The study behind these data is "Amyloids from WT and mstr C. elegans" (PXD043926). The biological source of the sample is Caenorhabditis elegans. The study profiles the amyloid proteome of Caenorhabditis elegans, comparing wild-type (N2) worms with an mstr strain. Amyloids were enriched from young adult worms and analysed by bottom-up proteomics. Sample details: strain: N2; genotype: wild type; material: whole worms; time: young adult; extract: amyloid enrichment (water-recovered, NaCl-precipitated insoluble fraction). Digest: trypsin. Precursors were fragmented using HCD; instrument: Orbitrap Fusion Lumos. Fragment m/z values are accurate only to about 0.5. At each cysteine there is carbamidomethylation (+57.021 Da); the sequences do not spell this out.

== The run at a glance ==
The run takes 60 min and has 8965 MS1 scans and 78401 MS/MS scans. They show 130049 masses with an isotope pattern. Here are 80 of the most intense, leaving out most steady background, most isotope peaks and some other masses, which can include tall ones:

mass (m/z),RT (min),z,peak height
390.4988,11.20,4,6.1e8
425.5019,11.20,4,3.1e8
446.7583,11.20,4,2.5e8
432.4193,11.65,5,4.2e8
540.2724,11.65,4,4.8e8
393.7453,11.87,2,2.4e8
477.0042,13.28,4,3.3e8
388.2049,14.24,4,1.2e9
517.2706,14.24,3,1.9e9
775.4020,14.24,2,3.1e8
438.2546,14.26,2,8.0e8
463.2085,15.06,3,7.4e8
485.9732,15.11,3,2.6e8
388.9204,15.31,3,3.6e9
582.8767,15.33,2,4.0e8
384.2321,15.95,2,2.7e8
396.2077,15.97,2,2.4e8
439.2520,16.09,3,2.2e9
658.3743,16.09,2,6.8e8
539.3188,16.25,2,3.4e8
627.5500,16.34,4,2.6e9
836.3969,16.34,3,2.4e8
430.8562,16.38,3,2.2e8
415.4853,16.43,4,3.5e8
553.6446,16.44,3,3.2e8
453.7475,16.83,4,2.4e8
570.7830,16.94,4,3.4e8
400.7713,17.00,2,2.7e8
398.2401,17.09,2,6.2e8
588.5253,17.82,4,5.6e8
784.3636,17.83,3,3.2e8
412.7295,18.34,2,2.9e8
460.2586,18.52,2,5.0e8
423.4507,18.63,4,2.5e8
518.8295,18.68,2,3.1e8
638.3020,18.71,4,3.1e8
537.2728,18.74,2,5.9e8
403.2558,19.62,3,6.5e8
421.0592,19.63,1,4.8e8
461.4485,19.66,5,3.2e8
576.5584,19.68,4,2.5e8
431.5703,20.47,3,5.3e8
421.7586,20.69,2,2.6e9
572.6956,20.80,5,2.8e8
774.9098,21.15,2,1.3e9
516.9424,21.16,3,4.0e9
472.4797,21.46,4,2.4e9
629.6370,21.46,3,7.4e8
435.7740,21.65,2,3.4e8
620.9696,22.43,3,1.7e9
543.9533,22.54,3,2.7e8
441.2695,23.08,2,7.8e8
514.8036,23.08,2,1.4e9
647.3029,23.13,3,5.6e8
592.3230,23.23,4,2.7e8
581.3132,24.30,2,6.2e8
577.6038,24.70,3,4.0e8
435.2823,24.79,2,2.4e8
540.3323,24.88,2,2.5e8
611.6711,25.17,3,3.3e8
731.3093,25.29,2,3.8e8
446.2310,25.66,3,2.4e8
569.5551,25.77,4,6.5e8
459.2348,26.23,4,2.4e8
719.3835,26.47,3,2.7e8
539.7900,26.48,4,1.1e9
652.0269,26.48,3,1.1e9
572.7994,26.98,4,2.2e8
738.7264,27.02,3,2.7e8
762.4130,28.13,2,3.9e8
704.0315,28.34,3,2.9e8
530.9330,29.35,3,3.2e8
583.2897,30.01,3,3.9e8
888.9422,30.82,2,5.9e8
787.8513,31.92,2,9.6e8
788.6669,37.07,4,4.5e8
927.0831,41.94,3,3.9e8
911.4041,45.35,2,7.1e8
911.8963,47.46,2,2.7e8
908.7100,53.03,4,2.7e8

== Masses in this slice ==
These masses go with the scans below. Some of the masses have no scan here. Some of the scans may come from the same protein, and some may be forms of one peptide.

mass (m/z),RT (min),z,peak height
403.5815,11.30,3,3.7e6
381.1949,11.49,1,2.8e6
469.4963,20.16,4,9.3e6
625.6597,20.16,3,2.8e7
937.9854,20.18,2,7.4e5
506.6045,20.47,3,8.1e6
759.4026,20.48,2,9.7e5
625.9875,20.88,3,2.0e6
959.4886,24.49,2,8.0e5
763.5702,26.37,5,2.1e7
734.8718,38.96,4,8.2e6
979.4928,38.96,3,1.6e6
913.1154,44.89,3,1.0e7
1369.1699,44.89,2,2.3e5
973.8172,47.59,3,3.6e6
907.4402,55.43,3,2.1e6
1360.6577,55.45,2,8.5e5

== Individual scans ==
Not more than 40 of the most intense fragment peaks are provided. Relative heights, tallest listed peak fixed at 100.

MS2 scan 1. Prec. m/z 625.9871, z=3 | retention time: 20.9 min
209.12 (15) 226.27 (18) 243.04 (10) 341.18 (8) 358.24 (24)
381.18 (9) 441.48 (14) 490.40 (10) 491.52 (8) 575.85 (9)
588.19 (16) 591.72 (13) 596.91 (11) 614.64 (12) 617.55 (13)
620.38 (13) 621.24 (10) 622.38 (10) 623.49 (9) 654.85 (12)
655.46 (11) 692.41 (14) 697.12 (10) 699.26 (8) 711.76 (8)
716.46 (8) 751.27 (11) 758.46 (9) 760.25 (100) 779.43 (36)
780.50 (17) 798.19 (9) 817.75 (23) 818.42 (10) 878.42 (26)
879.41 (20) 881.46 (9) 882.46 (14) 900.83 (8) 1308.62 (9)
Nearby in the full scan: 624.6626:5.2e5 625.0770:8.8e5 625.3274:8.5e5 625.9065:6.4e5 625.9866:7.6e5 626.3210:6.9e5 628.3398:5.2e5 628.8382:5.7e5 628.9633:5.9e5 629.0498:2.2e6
Fragment annotation:
490.40 y4
692.41 y6 +AM
779.43 y7 +S
878.42 y8 +V
1308.62 y12
654.85 y12^2
711.76 y13^2 +L
760.25 y14^2 +P
817.75 y15^2 +D
243.04 b2 +NK
358.24 b3 +D
798.19 b7
341.18 b3-17
441.48 b8-18^2
588.19 y16^3 or y11-18^2
881.46 y16^2 or b8-18
780.50 y7 M+1
ID: NKDPLN[Deamidated]DTVVSAMKQSK (strong, 95%)
Source protein: Myosin-4 (unc-54, P02566)

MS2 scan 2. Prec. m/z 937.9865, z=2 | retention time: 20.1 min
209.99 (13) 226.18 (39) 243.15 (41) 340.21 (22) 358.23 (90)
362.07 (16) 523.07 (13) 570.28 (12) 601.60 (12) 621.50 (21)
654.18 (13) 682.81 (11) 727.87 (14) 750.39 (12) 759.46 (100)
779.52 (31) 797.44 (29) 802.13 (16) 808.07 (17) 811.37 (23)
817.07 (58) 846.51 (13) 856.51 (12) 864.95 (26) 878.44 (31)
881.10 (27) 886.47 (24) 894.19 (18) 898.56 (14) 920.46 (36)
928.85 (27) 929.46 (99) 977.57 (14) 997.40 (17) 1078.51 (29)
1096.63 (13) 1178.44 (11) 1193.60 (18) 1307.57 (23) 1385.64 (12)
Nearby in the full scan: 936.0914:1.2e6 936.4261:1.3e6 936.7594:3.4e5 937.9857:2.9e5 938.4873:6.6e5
Compared with scan 1, the neutral mass is about 0.98 Da lighter. Recurring here: that scan's b2, b3, y7 and y8.
Fragment annotation:
362.07 y3 +QSK
621.50 y5 +MK
779.52 y7 +SA
878.44 y8 +V
977.57 y9 +V
1193.60 y11 +DT
1307.57 y12 +N
759.46 y14^2 +PL
817.07 y15^2 +D
881.10 y16^2 +K
243.15 b2 +NK
358.23 b3 +D
797.44 b7
898.56 b8 +T
997.40 b9 +V
1096.63 b10 +V
1385.64 b13 +SAM
864.95 b16^2 +KQS
750.39 y14-18^2
808.07 y15-18^2
226.18 b2-17
340.21 b3-18
654.18 y12^2 or a6
1078.51 y10 or b10-18
928.85 p-18^2
ID: NKDPLNDTVVSAMKQSK (very strong, 99%)
Source protein: Myosin-4 (unc-54, P02566)

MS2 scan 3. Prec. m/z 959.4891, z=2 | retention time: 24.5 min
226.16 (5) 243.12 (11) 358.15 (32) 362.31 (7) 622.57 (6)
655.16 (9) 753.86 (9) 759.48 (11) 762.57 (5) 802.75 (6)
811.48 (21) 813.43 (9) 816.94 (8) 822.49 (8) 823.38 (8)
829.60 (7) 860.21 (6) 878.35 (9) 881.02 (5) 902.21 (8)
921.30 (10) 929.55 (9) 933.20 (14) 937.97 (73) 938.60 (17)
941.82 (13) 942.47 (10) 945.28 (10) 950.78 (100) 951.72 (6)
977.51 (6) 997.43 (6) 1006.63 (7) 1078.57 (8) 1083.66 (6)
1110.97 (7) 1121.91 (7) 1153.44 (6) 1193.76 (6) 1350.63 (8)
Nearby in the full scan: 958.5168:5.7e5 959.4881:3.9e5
Against scan 2, this peptide measures about 43.01 Da heavier. Recurring here: that scan's b2, b3, b9 and y3. Moved by the same mass: scan 2's y7 to 822.49, y8 to 921.30, y12 to 1350.63.
Fragment annotation:
362.31 y3 +QSK
822.49 y7
921.30 y8 +V
1350.63 y12
243.12 b2 +NK
358.15 b3 +D
997.43 b9
226.16 b2-17
1078.57 b10-18
950.78 p-18^2
ID: NKDPLNDTVVSAMK[Carbamyl]QSK (weak, 55%)
Source protein: Myosin-4 (unc-54, P02566), if the peptide is right

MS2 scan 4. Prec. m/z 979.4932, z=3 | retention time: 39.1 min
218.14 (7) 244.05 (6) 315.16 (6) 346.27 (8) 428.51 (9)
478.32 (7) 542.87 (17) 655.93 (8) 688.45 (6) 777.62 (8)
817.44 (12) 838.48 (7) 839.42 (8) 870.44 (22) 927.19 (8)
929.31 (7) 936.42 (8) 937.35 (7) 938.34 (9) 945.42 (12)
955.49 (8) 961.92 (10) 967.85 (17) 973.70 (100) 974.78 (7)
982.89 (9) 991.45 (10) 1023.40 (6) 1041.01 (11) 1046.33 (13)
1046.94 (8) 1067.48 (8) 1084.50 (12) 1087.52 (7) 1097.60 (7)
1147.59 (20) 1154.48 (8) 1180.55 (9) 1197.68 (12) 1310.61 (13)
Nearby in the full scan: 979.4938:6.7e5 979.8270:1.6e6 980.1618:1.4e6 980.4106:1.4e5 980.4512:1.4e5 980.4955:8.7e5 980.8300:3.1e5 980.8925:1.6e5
Fragment annotation:
218.14 y2 +AK
346.27 y3 +K
688.45 y7
817.44 y8 +E
945.42 y9 +Q
1147.59 y11 +TT
1310.61 y12 +Y
655.93 y12^2
777.62 y14^2 +QD
870.44 y15^2 +W
927.19 y16^2 +I
991.45 y17^2 +E
1041.01 y18^2 +V
1097.60 y19^2 +L
1154.48 y20^2 +L
955.49 b9
478.32 b9^2
1084.50 b10 +E
542.87 b10^2
1197.68 b11 +I
838.48 b8-18
839.42 b8-17
1067.48 b10-17
982.89 y17-17^2 or y17-18^2
1180.55 b11-17 or b20-18^2
973.70 p-18^3
ID: QSKGNDLLVEIWQDYTTQEEAAAKAK (very strong, 99%)
Source protein: Myosin-4 (unc-54, P02566)

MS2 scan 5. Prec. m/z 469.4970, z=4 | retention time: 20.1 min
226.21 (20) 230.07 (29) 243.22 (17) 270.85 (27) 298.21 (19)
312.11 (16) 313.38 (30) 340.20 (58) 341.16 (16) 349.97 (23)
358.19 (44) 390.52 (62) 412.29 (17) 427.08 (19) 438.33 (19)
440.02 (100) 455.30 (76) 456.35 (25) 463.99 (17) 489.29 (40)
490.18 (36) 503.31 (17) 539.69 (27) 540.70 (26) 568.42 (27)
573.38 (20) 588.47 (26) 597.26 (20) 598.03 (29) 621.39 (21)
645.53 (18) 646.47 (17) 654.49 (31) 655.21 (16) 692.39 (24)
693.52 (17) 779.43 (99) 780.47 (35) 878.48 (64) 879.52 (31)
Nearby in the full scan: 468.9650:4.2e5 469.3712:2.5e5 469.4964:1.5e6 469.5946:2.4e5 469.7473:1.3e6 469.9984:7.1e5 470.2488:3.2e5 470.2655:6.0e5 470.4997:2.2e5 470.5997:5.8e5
The same neutral mass as scan 2, at another charge and at about the same time. Shared peaks include scan 2's b2, b3, y5, y7 and y8.
Fragment annotation:
621.39 y5
692.39 y6 +A
779.43 y7 +S
878.48 y8 +V
440.02 y8^2
489.29 y9^2 +V
597.26 y11^2 +DT
654.49 y12^2 +N
243.22 b2 +NK
358.19 b3 +D
455.30 b4 +P
568.42 b5 +L
588.47 y11-18^2
645.53 y12-18^2
226.21 b2-17
340.20 b3-18
456.35 b4 M+1
780.47 y7 M+1
879.52 y8 M+1
ID: NKDPLNDTVVSAMKQSK (very strong, 99%)
Source protein: Myosin-4 (unc-54, P02566)

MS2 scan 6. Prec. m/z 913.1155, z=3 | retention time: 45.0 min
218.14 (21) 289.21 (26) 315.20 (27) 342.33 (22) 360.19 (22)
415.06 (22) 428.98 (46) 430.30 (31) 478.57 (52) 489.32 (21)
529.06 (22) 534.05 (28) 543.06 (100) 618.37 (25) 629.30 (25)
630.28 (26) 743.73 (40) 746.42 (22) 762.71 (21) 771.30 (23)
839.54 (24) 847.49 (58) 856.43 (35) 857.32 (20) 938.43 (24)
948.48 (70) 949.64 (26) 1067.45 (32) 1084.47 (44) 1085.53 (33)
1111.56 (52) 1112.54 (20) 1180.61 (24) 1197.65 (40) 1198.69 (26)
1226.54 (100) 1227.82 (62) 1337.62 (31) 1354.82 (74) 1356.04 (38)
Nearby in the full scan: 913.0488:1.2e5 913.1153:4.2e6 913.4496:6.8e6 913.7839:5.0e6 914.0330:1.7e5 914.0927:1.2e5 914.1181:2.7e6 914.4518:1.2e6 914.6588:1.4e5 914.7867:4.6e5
Relative to scan 4, the neutral mass is about 199.13 Da lighter. Shared peaks include scan 4's b9^2, b10, b10^2 and y2. Shifted by that mass: that scan's y7 to 489.32 (y5 here), y8 to 618.37 (y6 here), y9 to 746.42 (y7 here), y11 to 948.48 (y9 here), y12 to 1111.56 (y10 here).
Fragment annotation:
218.14 y2 +AK
289.21 y3 +A
360.19 y4 +A
489.32 y5 +E
618.37 y6 +E
746.42 y7 +Q
847.49 y8 +T
948.48 y9 +T
1111.56 y10 +Y
1226.54 y11 +D
1354.82 y12 +Q
771.30 y13^2 +W
630.28 b6
856.43 b8 +LL
428.98 b8^2
478.57 b9^2 +V
1084.47 b10 +E
543.06 b10^2
938.43 b9-17
1180.61 b11-17 or b20-18^2
1197.65 b11 or y21^2
857.32 b8 M+1
949.64 y9 M+1
1085.53 b10 M+1
1112.54 y10 M+1
ID: QSKGNDLLVEIWQDYTTQEEAAAK (very strong, 99%)
Source protein: Myosin-4 (unc-54, P02566)

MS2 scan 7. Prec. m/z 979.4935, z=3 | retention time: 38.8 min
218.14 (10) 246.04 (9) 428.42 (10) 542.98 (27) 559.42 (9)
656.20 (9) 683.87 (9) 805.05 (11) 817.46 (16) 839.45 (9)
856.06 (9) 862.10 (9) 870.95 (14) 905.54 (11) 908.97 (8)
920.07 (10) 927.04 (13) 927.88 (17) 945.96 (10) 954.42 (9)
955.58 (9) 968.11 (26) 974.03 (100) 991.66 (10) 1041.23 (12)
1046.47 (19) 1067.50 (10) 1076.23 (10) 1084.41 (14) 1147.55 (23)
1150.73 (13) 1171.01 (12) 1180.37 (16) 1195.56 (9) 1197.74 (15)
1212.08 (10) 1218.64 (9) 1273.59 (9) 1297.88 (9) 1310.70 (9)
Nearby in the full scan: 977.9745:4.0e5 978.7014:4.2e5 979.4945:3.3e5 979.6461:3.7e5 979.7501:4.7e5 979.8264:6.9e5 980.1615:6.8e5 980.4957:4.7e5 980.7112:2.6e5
Same precursor as scan 4 and at about the same time. The peaks in common include that scan's b11, y2, y8, y11, y12, y16^2, y17^2 and y18^2.
Fragment annotation:
218.14 y2 +AK
559.42 y6
817.46 y8 +EE
1046.47 y10 +TQ
1147.55 y11 +T
1310.70 y12 +Y
927.04 y16^2
991.66 y17^2 +E
1041.23 y18^2 +V
1212.08 y21^2 +DLL
955.58 b9
1084.41 b10 +E
542.98 b10^2
1197.74 b11 +I
945.96 b16^2
839.45 b8-17
1067.50 b10-17
805.05 b14-18^2
ID: QSKGNDLLVEIWQDYTTQEEAAAKAK (strong, 90%)
Source protein: Myosin-4 (unc-54, P02566)

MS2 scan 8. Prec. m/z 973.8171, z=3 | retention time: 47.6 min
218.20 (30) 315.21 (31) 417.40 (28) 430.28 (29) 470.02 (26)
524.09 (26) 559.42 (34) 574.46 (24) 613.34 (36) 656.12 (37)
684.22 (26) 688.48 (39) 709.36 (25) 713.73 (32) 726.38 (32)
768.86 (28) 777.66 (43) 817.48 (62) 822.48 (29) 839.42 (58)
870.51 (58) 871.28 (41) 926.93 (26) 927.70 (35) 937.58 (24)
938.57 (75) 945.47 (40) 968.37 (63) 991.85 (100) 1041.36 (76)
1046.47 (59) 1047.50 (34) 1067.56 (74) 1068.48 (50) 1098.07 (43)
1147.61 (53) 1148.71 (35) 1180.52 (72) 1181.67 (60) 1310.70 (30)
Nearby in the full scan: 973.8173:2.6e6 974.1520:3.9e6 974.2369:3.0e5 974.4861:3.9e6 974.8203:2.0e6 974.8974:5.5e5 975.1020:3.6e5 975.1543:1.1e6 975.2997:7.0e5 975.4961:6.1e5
Relative to scan 4, this peptide measures about 17.03 Da lighter. Recurring here: that scan's y9, y11, y12, y14^2, y15^2, y16^2, y17^2 and y18^2. Moved by the same mass, divided by the ion's charge: scan 4's b9 to 938.57, b9^2 to 470.02, b10 to 1067.56.
Fragment annotation:
218.20 y2 +AK
417.40 y4 +AK
559.42 y6 +AA
688.48 y7 +E
817.48 y8 +E
945.47 y9 +Q
1046.47 y10 +T
524.09 y10^2
1147.61 y11 +T
574.46 y11^2
1310.70 y12 +Y
713.73 y13^2 +D
777.66 y14^2 +Q
870.51 y15^2 +W
926.93 y16^2 +I
991.85 y17^2 +E
1041.36 y18^2 +V
613.34 b6
726.38 b7 +L
839.42 b8 +L
938.57 b9 +V
470.02 b9^2
1067.56 b10 +E
684.22 b12^2 +IW
937.58 b16^2
709.36 b7-17
822.48 b8-17
768.86 y14-17^2 or y14-18^2
1047.50 y10 M+1
1068.48 b10 M+1
1148.71 y11 M+1
ID: [Gln->pyro-Glu]-QSKGNDLLVEIWQDYTTQEEAAAKAK (very strong, 99%)
Source protein: Myosin-4 (unc-54, P02566)

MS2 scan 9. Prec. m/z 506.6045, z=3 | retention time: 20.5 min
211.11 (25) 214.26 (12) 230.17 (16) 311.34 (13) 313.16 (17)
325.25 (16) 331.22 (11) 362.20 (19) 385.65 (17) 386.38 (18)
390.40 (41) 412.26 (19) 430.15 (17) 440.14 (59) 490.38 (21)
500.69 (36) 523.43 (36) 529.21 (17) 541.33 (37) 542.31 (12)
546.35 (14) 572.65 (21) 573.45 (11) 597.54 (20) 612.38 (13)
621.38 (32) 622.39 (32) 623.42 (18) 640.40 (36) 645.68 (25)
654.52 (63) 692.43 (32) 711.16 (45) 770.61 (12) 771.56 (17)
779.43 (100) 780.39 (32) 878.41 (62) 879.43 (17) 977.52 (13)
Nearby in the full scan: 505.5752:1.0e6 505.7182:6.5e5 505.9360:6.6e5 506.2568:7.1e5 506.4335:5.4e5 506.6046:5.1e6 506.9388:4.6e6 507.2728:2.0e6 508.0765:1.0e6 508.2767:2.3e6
Relative to scan 2, this peptide measures about 357.17 Da lighter. Recurring here: scan 2's y3, y5, y7, y8 and y9. Shifted by that mass: that scan's b8 to 541.33 (b5 here), b9 to 640.40 (b6 here).
Fragment annotation:
362.20 y3 +QSK
490.38 y4 +K
621.38 y5 +M
311.34 y5^2
692.43 y6 +A
779.43 y7 +S
390.40 y7^2
878.41 y8 +V
977.52 y9 +V
597.54 y11^2 +DT
654.52 y12^2 +N
711.16 y13^2 +L
211.11 b2 +PL
325.25 b3 +N
541.33 b5 +DT
640.40 b6 +V
412.26 a4
612.38 a6
500.69 p-18^3
542.31 b5 M+1
780.39 y7 M+1
879.43 y8 M+1
ID: PLNDTVVSAMKQSK (very strong, 99%)
Source protein: Myosin-4 (unc-54, P02566)

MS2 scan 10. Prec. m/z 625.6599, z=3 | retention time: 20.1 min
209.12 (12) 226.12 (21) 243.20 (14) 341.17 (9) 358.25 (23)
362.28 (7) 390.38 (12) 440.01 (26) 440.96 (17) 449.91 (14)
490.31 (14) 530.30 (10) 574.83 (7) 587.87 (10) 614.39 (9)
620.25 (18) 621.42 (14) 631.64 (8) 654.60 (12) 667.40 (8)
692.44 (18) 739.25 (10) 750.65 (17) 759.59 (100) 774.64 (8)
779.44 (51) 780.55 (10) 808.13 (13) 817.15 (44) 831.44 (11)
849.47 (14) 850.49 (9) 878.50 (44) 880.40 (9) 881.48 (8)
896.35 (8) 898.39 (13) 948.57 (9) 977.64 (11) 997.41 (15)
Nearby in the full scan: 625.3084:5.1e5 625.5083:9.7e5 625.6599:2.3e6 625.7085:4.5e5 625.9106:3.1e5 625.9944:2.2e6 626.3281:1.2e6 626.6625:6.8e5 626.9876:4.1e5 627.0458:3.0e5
The same neutral mass as scan 2, in a different charge state and at about the same time. Recurring here: that scan's b9, y3, y5, y7, y8, y9, y14^2 and y15^2.
Fragment annotation:
362.28 y3 +QSK
490.31 y4 +K
621.42 y5 +M
692.44 y6 +A
779.44 y7 +S
878.50 y8 +V
440.01 y8^2
977.64 y9 +V
654.60 y12^2 +NDT
759.59 y14^2 +PL
817.15 y15^2 +D
587.87 y16^3 +K
243.20 b2 +NK
358.25 b3 +D
898.39 b8
449.91 b8^2
997.41 b9 +V
808.13 y15-18^2
226.12 b2-17
341.17 b3-17
390.38 y7^2 or b7-18^2
780.55 y7 M+1
ID: NKDPLNDTVVSAMKQSK (very strong, 99%)
Source protein: Myosin-4 (unc-54, P02566)

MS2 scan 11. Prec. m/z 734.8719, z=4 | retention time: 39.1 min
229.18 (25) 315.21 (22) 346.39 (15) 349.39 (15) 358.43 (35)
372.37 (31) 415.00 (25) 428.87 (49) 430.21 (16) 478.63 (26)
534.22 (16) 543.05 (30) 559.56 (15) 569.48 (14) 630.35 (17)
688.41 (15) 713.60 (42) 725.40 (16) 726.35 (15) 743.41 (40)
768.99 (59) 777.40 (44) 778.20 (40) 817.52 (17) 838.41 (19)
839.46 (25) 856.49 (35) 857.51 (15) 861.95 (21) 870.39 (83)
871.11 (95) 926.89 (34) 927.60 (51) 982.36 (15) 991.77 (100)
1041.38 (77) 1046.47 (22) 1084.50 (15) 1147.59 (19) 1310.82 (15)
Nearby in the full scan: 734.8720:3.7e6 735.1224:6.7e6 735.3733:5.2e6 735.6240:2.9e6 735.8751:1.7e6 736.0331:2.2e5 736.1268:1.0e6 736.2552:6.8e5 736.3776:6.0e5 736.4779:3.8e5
The same neutral mass as scan 7, in a different charge state and at about the same time. The peaks in common include scan 7's y6, y8, y10, y11, y12, y16^2, y17^2 and y18^2.
Fragment annotation:
346.39 y3 +KAK
559.56 y6 +AAA
688.41 y7 +E
817.52 y8 +E
1046.47 y10 +TQ
1147.59 y11 +T
1310.82 y12 +Y
713.60 y13^2 +D
777.40 y14^2 +Q
870.39 y15^2 +W
926.89 y16^2 +I
991.77 y17^2 +E
1041.38 y18^2 +V
630.35 b6
743.41 b7 +L
372.37 b7^2
856.49 b8 +L
428.87 b8^2
478.63 b9^2 +V
1084.50 b10 +E
543.05 b10^2
725.40 b7-18
838.41 b8-18
839.46 b8-17
857.51 b8 M+1
ID: QSKGNDLLVEIWQDYTTQEEAAAKAK (very strong, 99%)
Source protein: Myosin-4 (unc-54, P02566)

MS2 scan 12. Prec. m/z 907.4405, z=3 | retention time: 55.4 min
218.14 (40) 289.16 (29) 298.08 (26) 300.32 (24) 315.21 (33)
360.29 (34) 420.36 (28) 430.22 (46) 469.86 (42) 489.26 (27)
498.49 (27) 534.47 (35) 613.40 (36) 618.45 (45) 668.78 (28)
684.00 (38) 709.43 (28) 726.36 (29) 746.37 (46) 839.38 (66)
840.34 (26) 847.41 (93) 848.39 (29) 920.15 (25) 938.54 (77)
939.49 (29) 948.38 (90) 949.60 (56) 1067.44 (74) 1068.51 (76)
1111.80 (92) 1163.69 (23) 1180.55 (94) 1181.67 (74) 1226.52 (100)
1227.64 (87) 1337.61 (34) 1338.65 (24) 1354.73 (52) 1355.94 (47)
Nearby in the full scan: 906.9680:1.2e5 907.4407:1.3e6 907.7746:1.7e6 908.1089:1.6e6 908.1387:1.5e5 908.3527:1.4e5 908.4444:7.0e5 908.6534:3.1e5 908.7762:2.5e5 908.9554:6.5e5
Compared with scan 6, the neutral mass is about 17.03 Da lighter. Recurring here: scan 6's y4, y5, y6, y7, y8, y9, y11 and y12. Moved by the same mass, divided by the ion's charge: scan 6's b6 to 613.40, b8 to 839.38, b8^2 to 420.36, b9^2 to 469.86, b10 to 1067.44.
Fragment annotation:
218.14 y2 +AK
289.16 y3 +A
360.29 y4 +A
489.26 y5 +E
618.45 y6 +E
746.37 y7 +Q
847.41 y8 +T
948.38 y9 +T
1226.52 y11 +DY
1354.73 y12 +Q
498.49 b5
613.40 b6 +D
726.36 b7 +L
839.38 b8 +L
420.36 b8^2
938.54 b9 +V
469.86 b9^2
1067.44 b10 +E
534.47 b10^2
1180.55 b11 +I
684.00 b12^2 +W
668.78 y12-18^2
298.08 b6-18^2
709.43 b7-17
1163.69 b11-17
1111.80 y19^2 or y10
840.34 b8 M+1
848.39 y8 M+1
939.49 b9 M+1
1181.67 b11 M+1
1227.64 y11 M+1
ID: [Gln->pyro-Glu]-QSKGNDLLVEIWQDYTTQEEAAAK (very strong, 99%)
Source protein: Myosin-4 (unc-54, P02566)

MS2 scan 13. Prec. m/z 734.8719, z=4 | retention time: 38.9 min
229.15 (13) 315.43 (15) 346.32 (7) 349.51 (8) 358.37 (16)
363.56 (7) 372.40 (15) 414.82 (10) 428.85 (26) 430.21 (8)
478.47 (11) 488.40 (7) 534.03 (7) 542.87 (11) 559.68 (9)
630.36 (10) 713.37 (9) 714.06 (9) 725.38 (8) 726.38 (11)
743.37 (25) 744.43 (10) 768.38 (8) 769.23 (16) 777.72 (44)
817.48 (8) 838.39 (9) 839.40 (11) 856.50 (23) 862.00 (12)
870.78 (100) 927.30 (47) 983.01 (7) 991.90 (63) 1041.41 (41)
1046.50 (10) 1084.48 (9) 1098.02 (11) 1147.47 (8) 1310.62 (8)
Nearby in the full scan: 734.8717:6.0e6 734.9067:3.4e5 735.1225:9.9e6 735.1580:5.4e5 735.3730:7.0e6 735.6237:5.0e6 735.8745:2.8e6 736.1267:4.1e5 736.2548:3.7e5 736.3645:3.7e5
Same precursor as scan 11 and at about the same time. The peaks in common include scan 11's y11, y12, y13^2, y14^2, y15^2, y16^2, y17^2 and y18^2.
Fragment annotation:
346.32 y3 +KAK
488.40 y5 +AA
817.48 y8 +EEA
1046.50 y10 +TQ
1147.47 y11 +T
1310.62 y12 +Y
713.37 y13^2 +D
777.72 y14^2 +Q
870.78 y15^2 +W
927.30 y16^2 +I
991.90 y17^2 +E
1041.41 y18^2 +V
1098.02 y19^2 +L
630.36 b6
743.37 b7 +L
372.40 b7^2
856.50 b8 +L
428.85 b8^2
478.47 b9^2 +V
1084.48 b10 +E
542.87 b10^2
768.38 y14-18^2
725.38 b7-18
838.39 b8-18
839.40 b8-17
726.38 b7-17 or y19-18^3
744.43 b7 M+1
ID: QSKGNDLLVEIWQDYTTQEEAAAKAK (very strong, 99%)
Source protein: Myosin-4 (unc-54, P02566)

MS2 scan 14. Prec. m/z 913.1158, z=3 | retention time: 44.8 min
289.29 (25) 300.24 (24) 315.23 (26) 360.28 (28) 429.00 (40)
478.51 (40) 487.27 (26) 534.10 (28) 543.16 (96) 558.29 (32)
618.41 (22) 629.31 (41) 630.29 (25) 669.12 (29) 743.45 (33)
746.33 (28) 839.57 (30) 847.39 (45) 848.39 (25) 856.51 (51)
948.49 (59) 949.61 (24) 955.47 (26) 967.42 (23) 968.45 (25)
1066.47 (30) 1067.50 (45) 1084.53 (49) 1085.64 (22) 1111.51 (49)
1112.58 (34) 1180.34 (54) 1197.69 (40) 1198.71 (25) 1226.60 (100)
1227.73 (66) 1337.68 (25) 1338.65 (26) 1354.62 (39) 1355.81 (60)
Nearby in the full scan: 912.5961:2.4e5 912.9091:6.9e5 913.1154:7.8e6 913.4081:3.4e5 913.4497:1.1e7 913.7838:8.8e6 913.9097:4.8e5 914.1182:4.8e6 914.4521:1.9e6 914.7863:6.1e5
Same precursor as scan 6 and at about the same time. The peaks in common include that scan's y4, y6, y7, y8, y9, y10, y11 and y12.
Fragment annotation:
289.29 y3 +AAK
360.28 y4 +A
618.41 y6 +EE
746.33 y7 +Q
847.39 y8 +T
948.49 y9 +T
1111.51 y10 +Y
1226.60 y11 +D
1354.62 y12 +Q
743.45 b7
856.51 b8 +L
429.00 b8^2
955.47 b9 +V
478.51 b9^2
1084.53 b10 +E
1337.68 y12-17
487.27 a5
1197.69 b11 or y21^2
848.39 y8 M+1
949.61 y9 M+1
1085.64 b10 M+1
1112.58 y10 M+1
1227.73 y11 M+1
1338.65 y12-17 M+1
ID: QSKGNDLLVEIWQDYTTQEEAAAK (very strong, 99%)
Source protein: Myosin-4 (unc-54, P02566)

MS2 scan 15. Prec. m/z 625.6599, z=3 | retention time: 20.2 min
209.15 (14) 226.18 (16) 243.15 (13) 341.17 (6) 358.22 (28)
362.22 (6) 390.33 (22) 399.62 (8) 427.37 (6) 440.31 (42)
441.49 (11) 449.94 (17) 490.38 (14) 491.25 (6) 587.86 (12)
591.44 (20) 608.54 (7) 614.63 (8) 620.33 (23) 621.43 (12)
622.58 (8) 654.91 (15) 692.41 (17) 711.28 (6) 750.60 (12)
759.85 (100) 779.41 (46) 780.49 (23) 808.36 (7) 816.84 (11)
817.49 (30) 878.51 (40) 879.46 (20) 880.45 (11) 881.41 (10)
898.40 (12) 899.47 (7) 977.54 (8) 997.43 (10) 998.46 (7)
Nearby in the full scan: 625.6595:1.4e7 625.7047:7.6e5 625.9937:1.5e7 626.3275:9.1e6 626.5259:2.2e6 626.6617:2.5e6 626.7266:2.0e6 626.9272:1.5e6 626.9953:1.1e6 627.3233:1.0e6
The same precursor as scan 10 and at about the same time. Recurring here: that scan's y4, y6, y7, y8, y9, y14^2, y15^2 and y16^3.
Fragment annotation:
362.22 y3 +QSK
490.38 y4 +K
692.41 y6 +AM
779.41 y7 +S
878.51 y8 +V
977.54 y9 +V
711.28 y13^2
759.85 y14^2 +P
816.84 y15^2 +D
587.86 y16^3 +K
243.15 b2 +NK
358.22 b3 +D
898.40 b8
449.94 b8^2
997.43 b9 +V
750.60 y14-18^2
226.18 b2-17
341.17 b3-17
390.33 y7^2 or b7-18^2
491.25 y4 M+1
780.49 y7 M+1
879.46 y8 M+1
899.47 b8 M+1
998.46 b9 M+1
ID: NKDPLNDTVVSAMKQSK (very strong, 99%)
Source protein: Myosin-4 (unc-54, P02566)

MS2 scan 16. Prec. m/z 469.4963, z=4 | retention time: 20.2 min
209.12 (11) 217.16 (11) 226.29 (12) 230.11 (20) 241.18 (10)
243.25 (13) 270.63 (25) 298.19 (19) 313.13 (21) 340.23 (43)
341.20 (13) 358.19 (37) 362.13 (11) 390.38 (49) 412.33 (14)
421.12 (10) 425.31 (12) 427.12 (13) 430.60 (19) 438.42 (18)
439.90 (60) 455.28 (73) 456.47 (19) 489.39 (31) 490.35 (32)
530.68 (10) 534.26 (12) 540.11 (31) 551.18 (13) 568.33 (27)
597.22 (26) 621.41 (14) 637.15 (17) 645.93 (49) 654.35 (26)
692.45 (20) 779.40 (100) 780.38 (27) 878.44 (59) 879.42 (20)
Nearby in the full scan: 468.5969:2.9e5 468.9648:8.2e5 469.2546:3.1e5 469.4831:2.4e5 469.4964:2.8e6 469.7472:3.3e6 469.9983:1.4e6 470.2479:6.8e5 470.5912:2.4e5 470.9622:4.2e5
The same neutral mass as scan 10, at another charge and at about the same time. Shared peaks include that scan's b3, y3, y4, y5, y6, y7, y8 and y8^2.
Fragment annotation:
362.13 y3 +QSK
490.35 y4 +K
621.41 y5 +M
692.45 y6 +A
779.40 y7 +S
390.38 y7^2
878.44 y8 +V
439.90 y8^2
489.39 y9^2 +V
540.11 y10^2 +T
597.22 y11^2 +D
243.25 b2 +NK
358.19 b3 +D
455.28 b4 +P
568.33 b5 +L
217.16 y2-17
654.35 y12^2 or a6
456.47 b4 M+1
879.42 y8 M+1
ID: NKDPLNDTVVSAMKQSK (very strong, 99%)
Source protein: Myosin-4 (unc-54, P02566)

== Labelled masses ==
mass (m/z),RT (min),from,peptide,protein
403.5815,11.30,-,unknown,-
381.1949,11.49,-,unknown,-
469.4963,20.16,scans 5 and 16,NKDPLNDTVVSAMKQSK,unc-54
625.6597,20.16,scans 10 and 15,NKDPLNDTVVSAMKQSK,unc-54
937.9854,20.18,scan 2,NKDPLNDTVVSAMKQSK,unc-54
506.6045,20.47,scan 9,PLNDTVVSAMKQSK,unc-54
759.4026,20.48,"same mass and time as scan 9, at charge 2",PLNDTVVSAMKQSK,unc-54
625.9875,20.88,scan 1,NKDPLN[Deamidated]DTVVSAMKQSK,unc-54
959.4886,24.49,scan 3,NKDPLNDTVVSAMK[Carbamyl]QSK (uncertain),"unc-54, if the peptide is right"
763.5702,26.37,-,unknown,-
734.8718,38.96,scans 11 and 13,QSKGNDLLVEIWQDYTTQEEAAAKAK,unc-54
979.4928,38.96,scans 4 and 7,QSKGNDLLVEIWQDYTTQEEAAAKAK,unc-54
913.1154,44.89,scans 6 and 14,QSKGNDLLVEIWQDYTTQEEAAAK,unc-54
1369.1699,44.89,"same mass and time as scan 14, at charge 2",QSKGNDLLVEIWQDYTTQEEAAAK,unc-54
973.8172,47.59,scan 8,[Gln->pyro-Glu]-QSKGNDLLVEIWQDYTTQEEAAAKAK,unc-54
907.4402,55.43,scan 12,[Gln->pyro-Glu]-QSKGNDLLVEIWQDYTTQEEAAAK,unc-54
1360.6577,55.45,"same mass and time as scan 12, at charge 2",[Gln->pyro-Glu]-QSKGNDLLVEIWQDYTTQEEAAAK,unc-54

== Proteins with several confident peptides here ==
- Scans 1, 2, 4, 5, 6, 7, 8, 9, 10, 11, 12, 13, 14, 15 and 16: 4 peptides of Myosin-4 (unc-54, P02566). These scans cover residues 597-636 of its 1963 residues. Scan 3 may belong here too.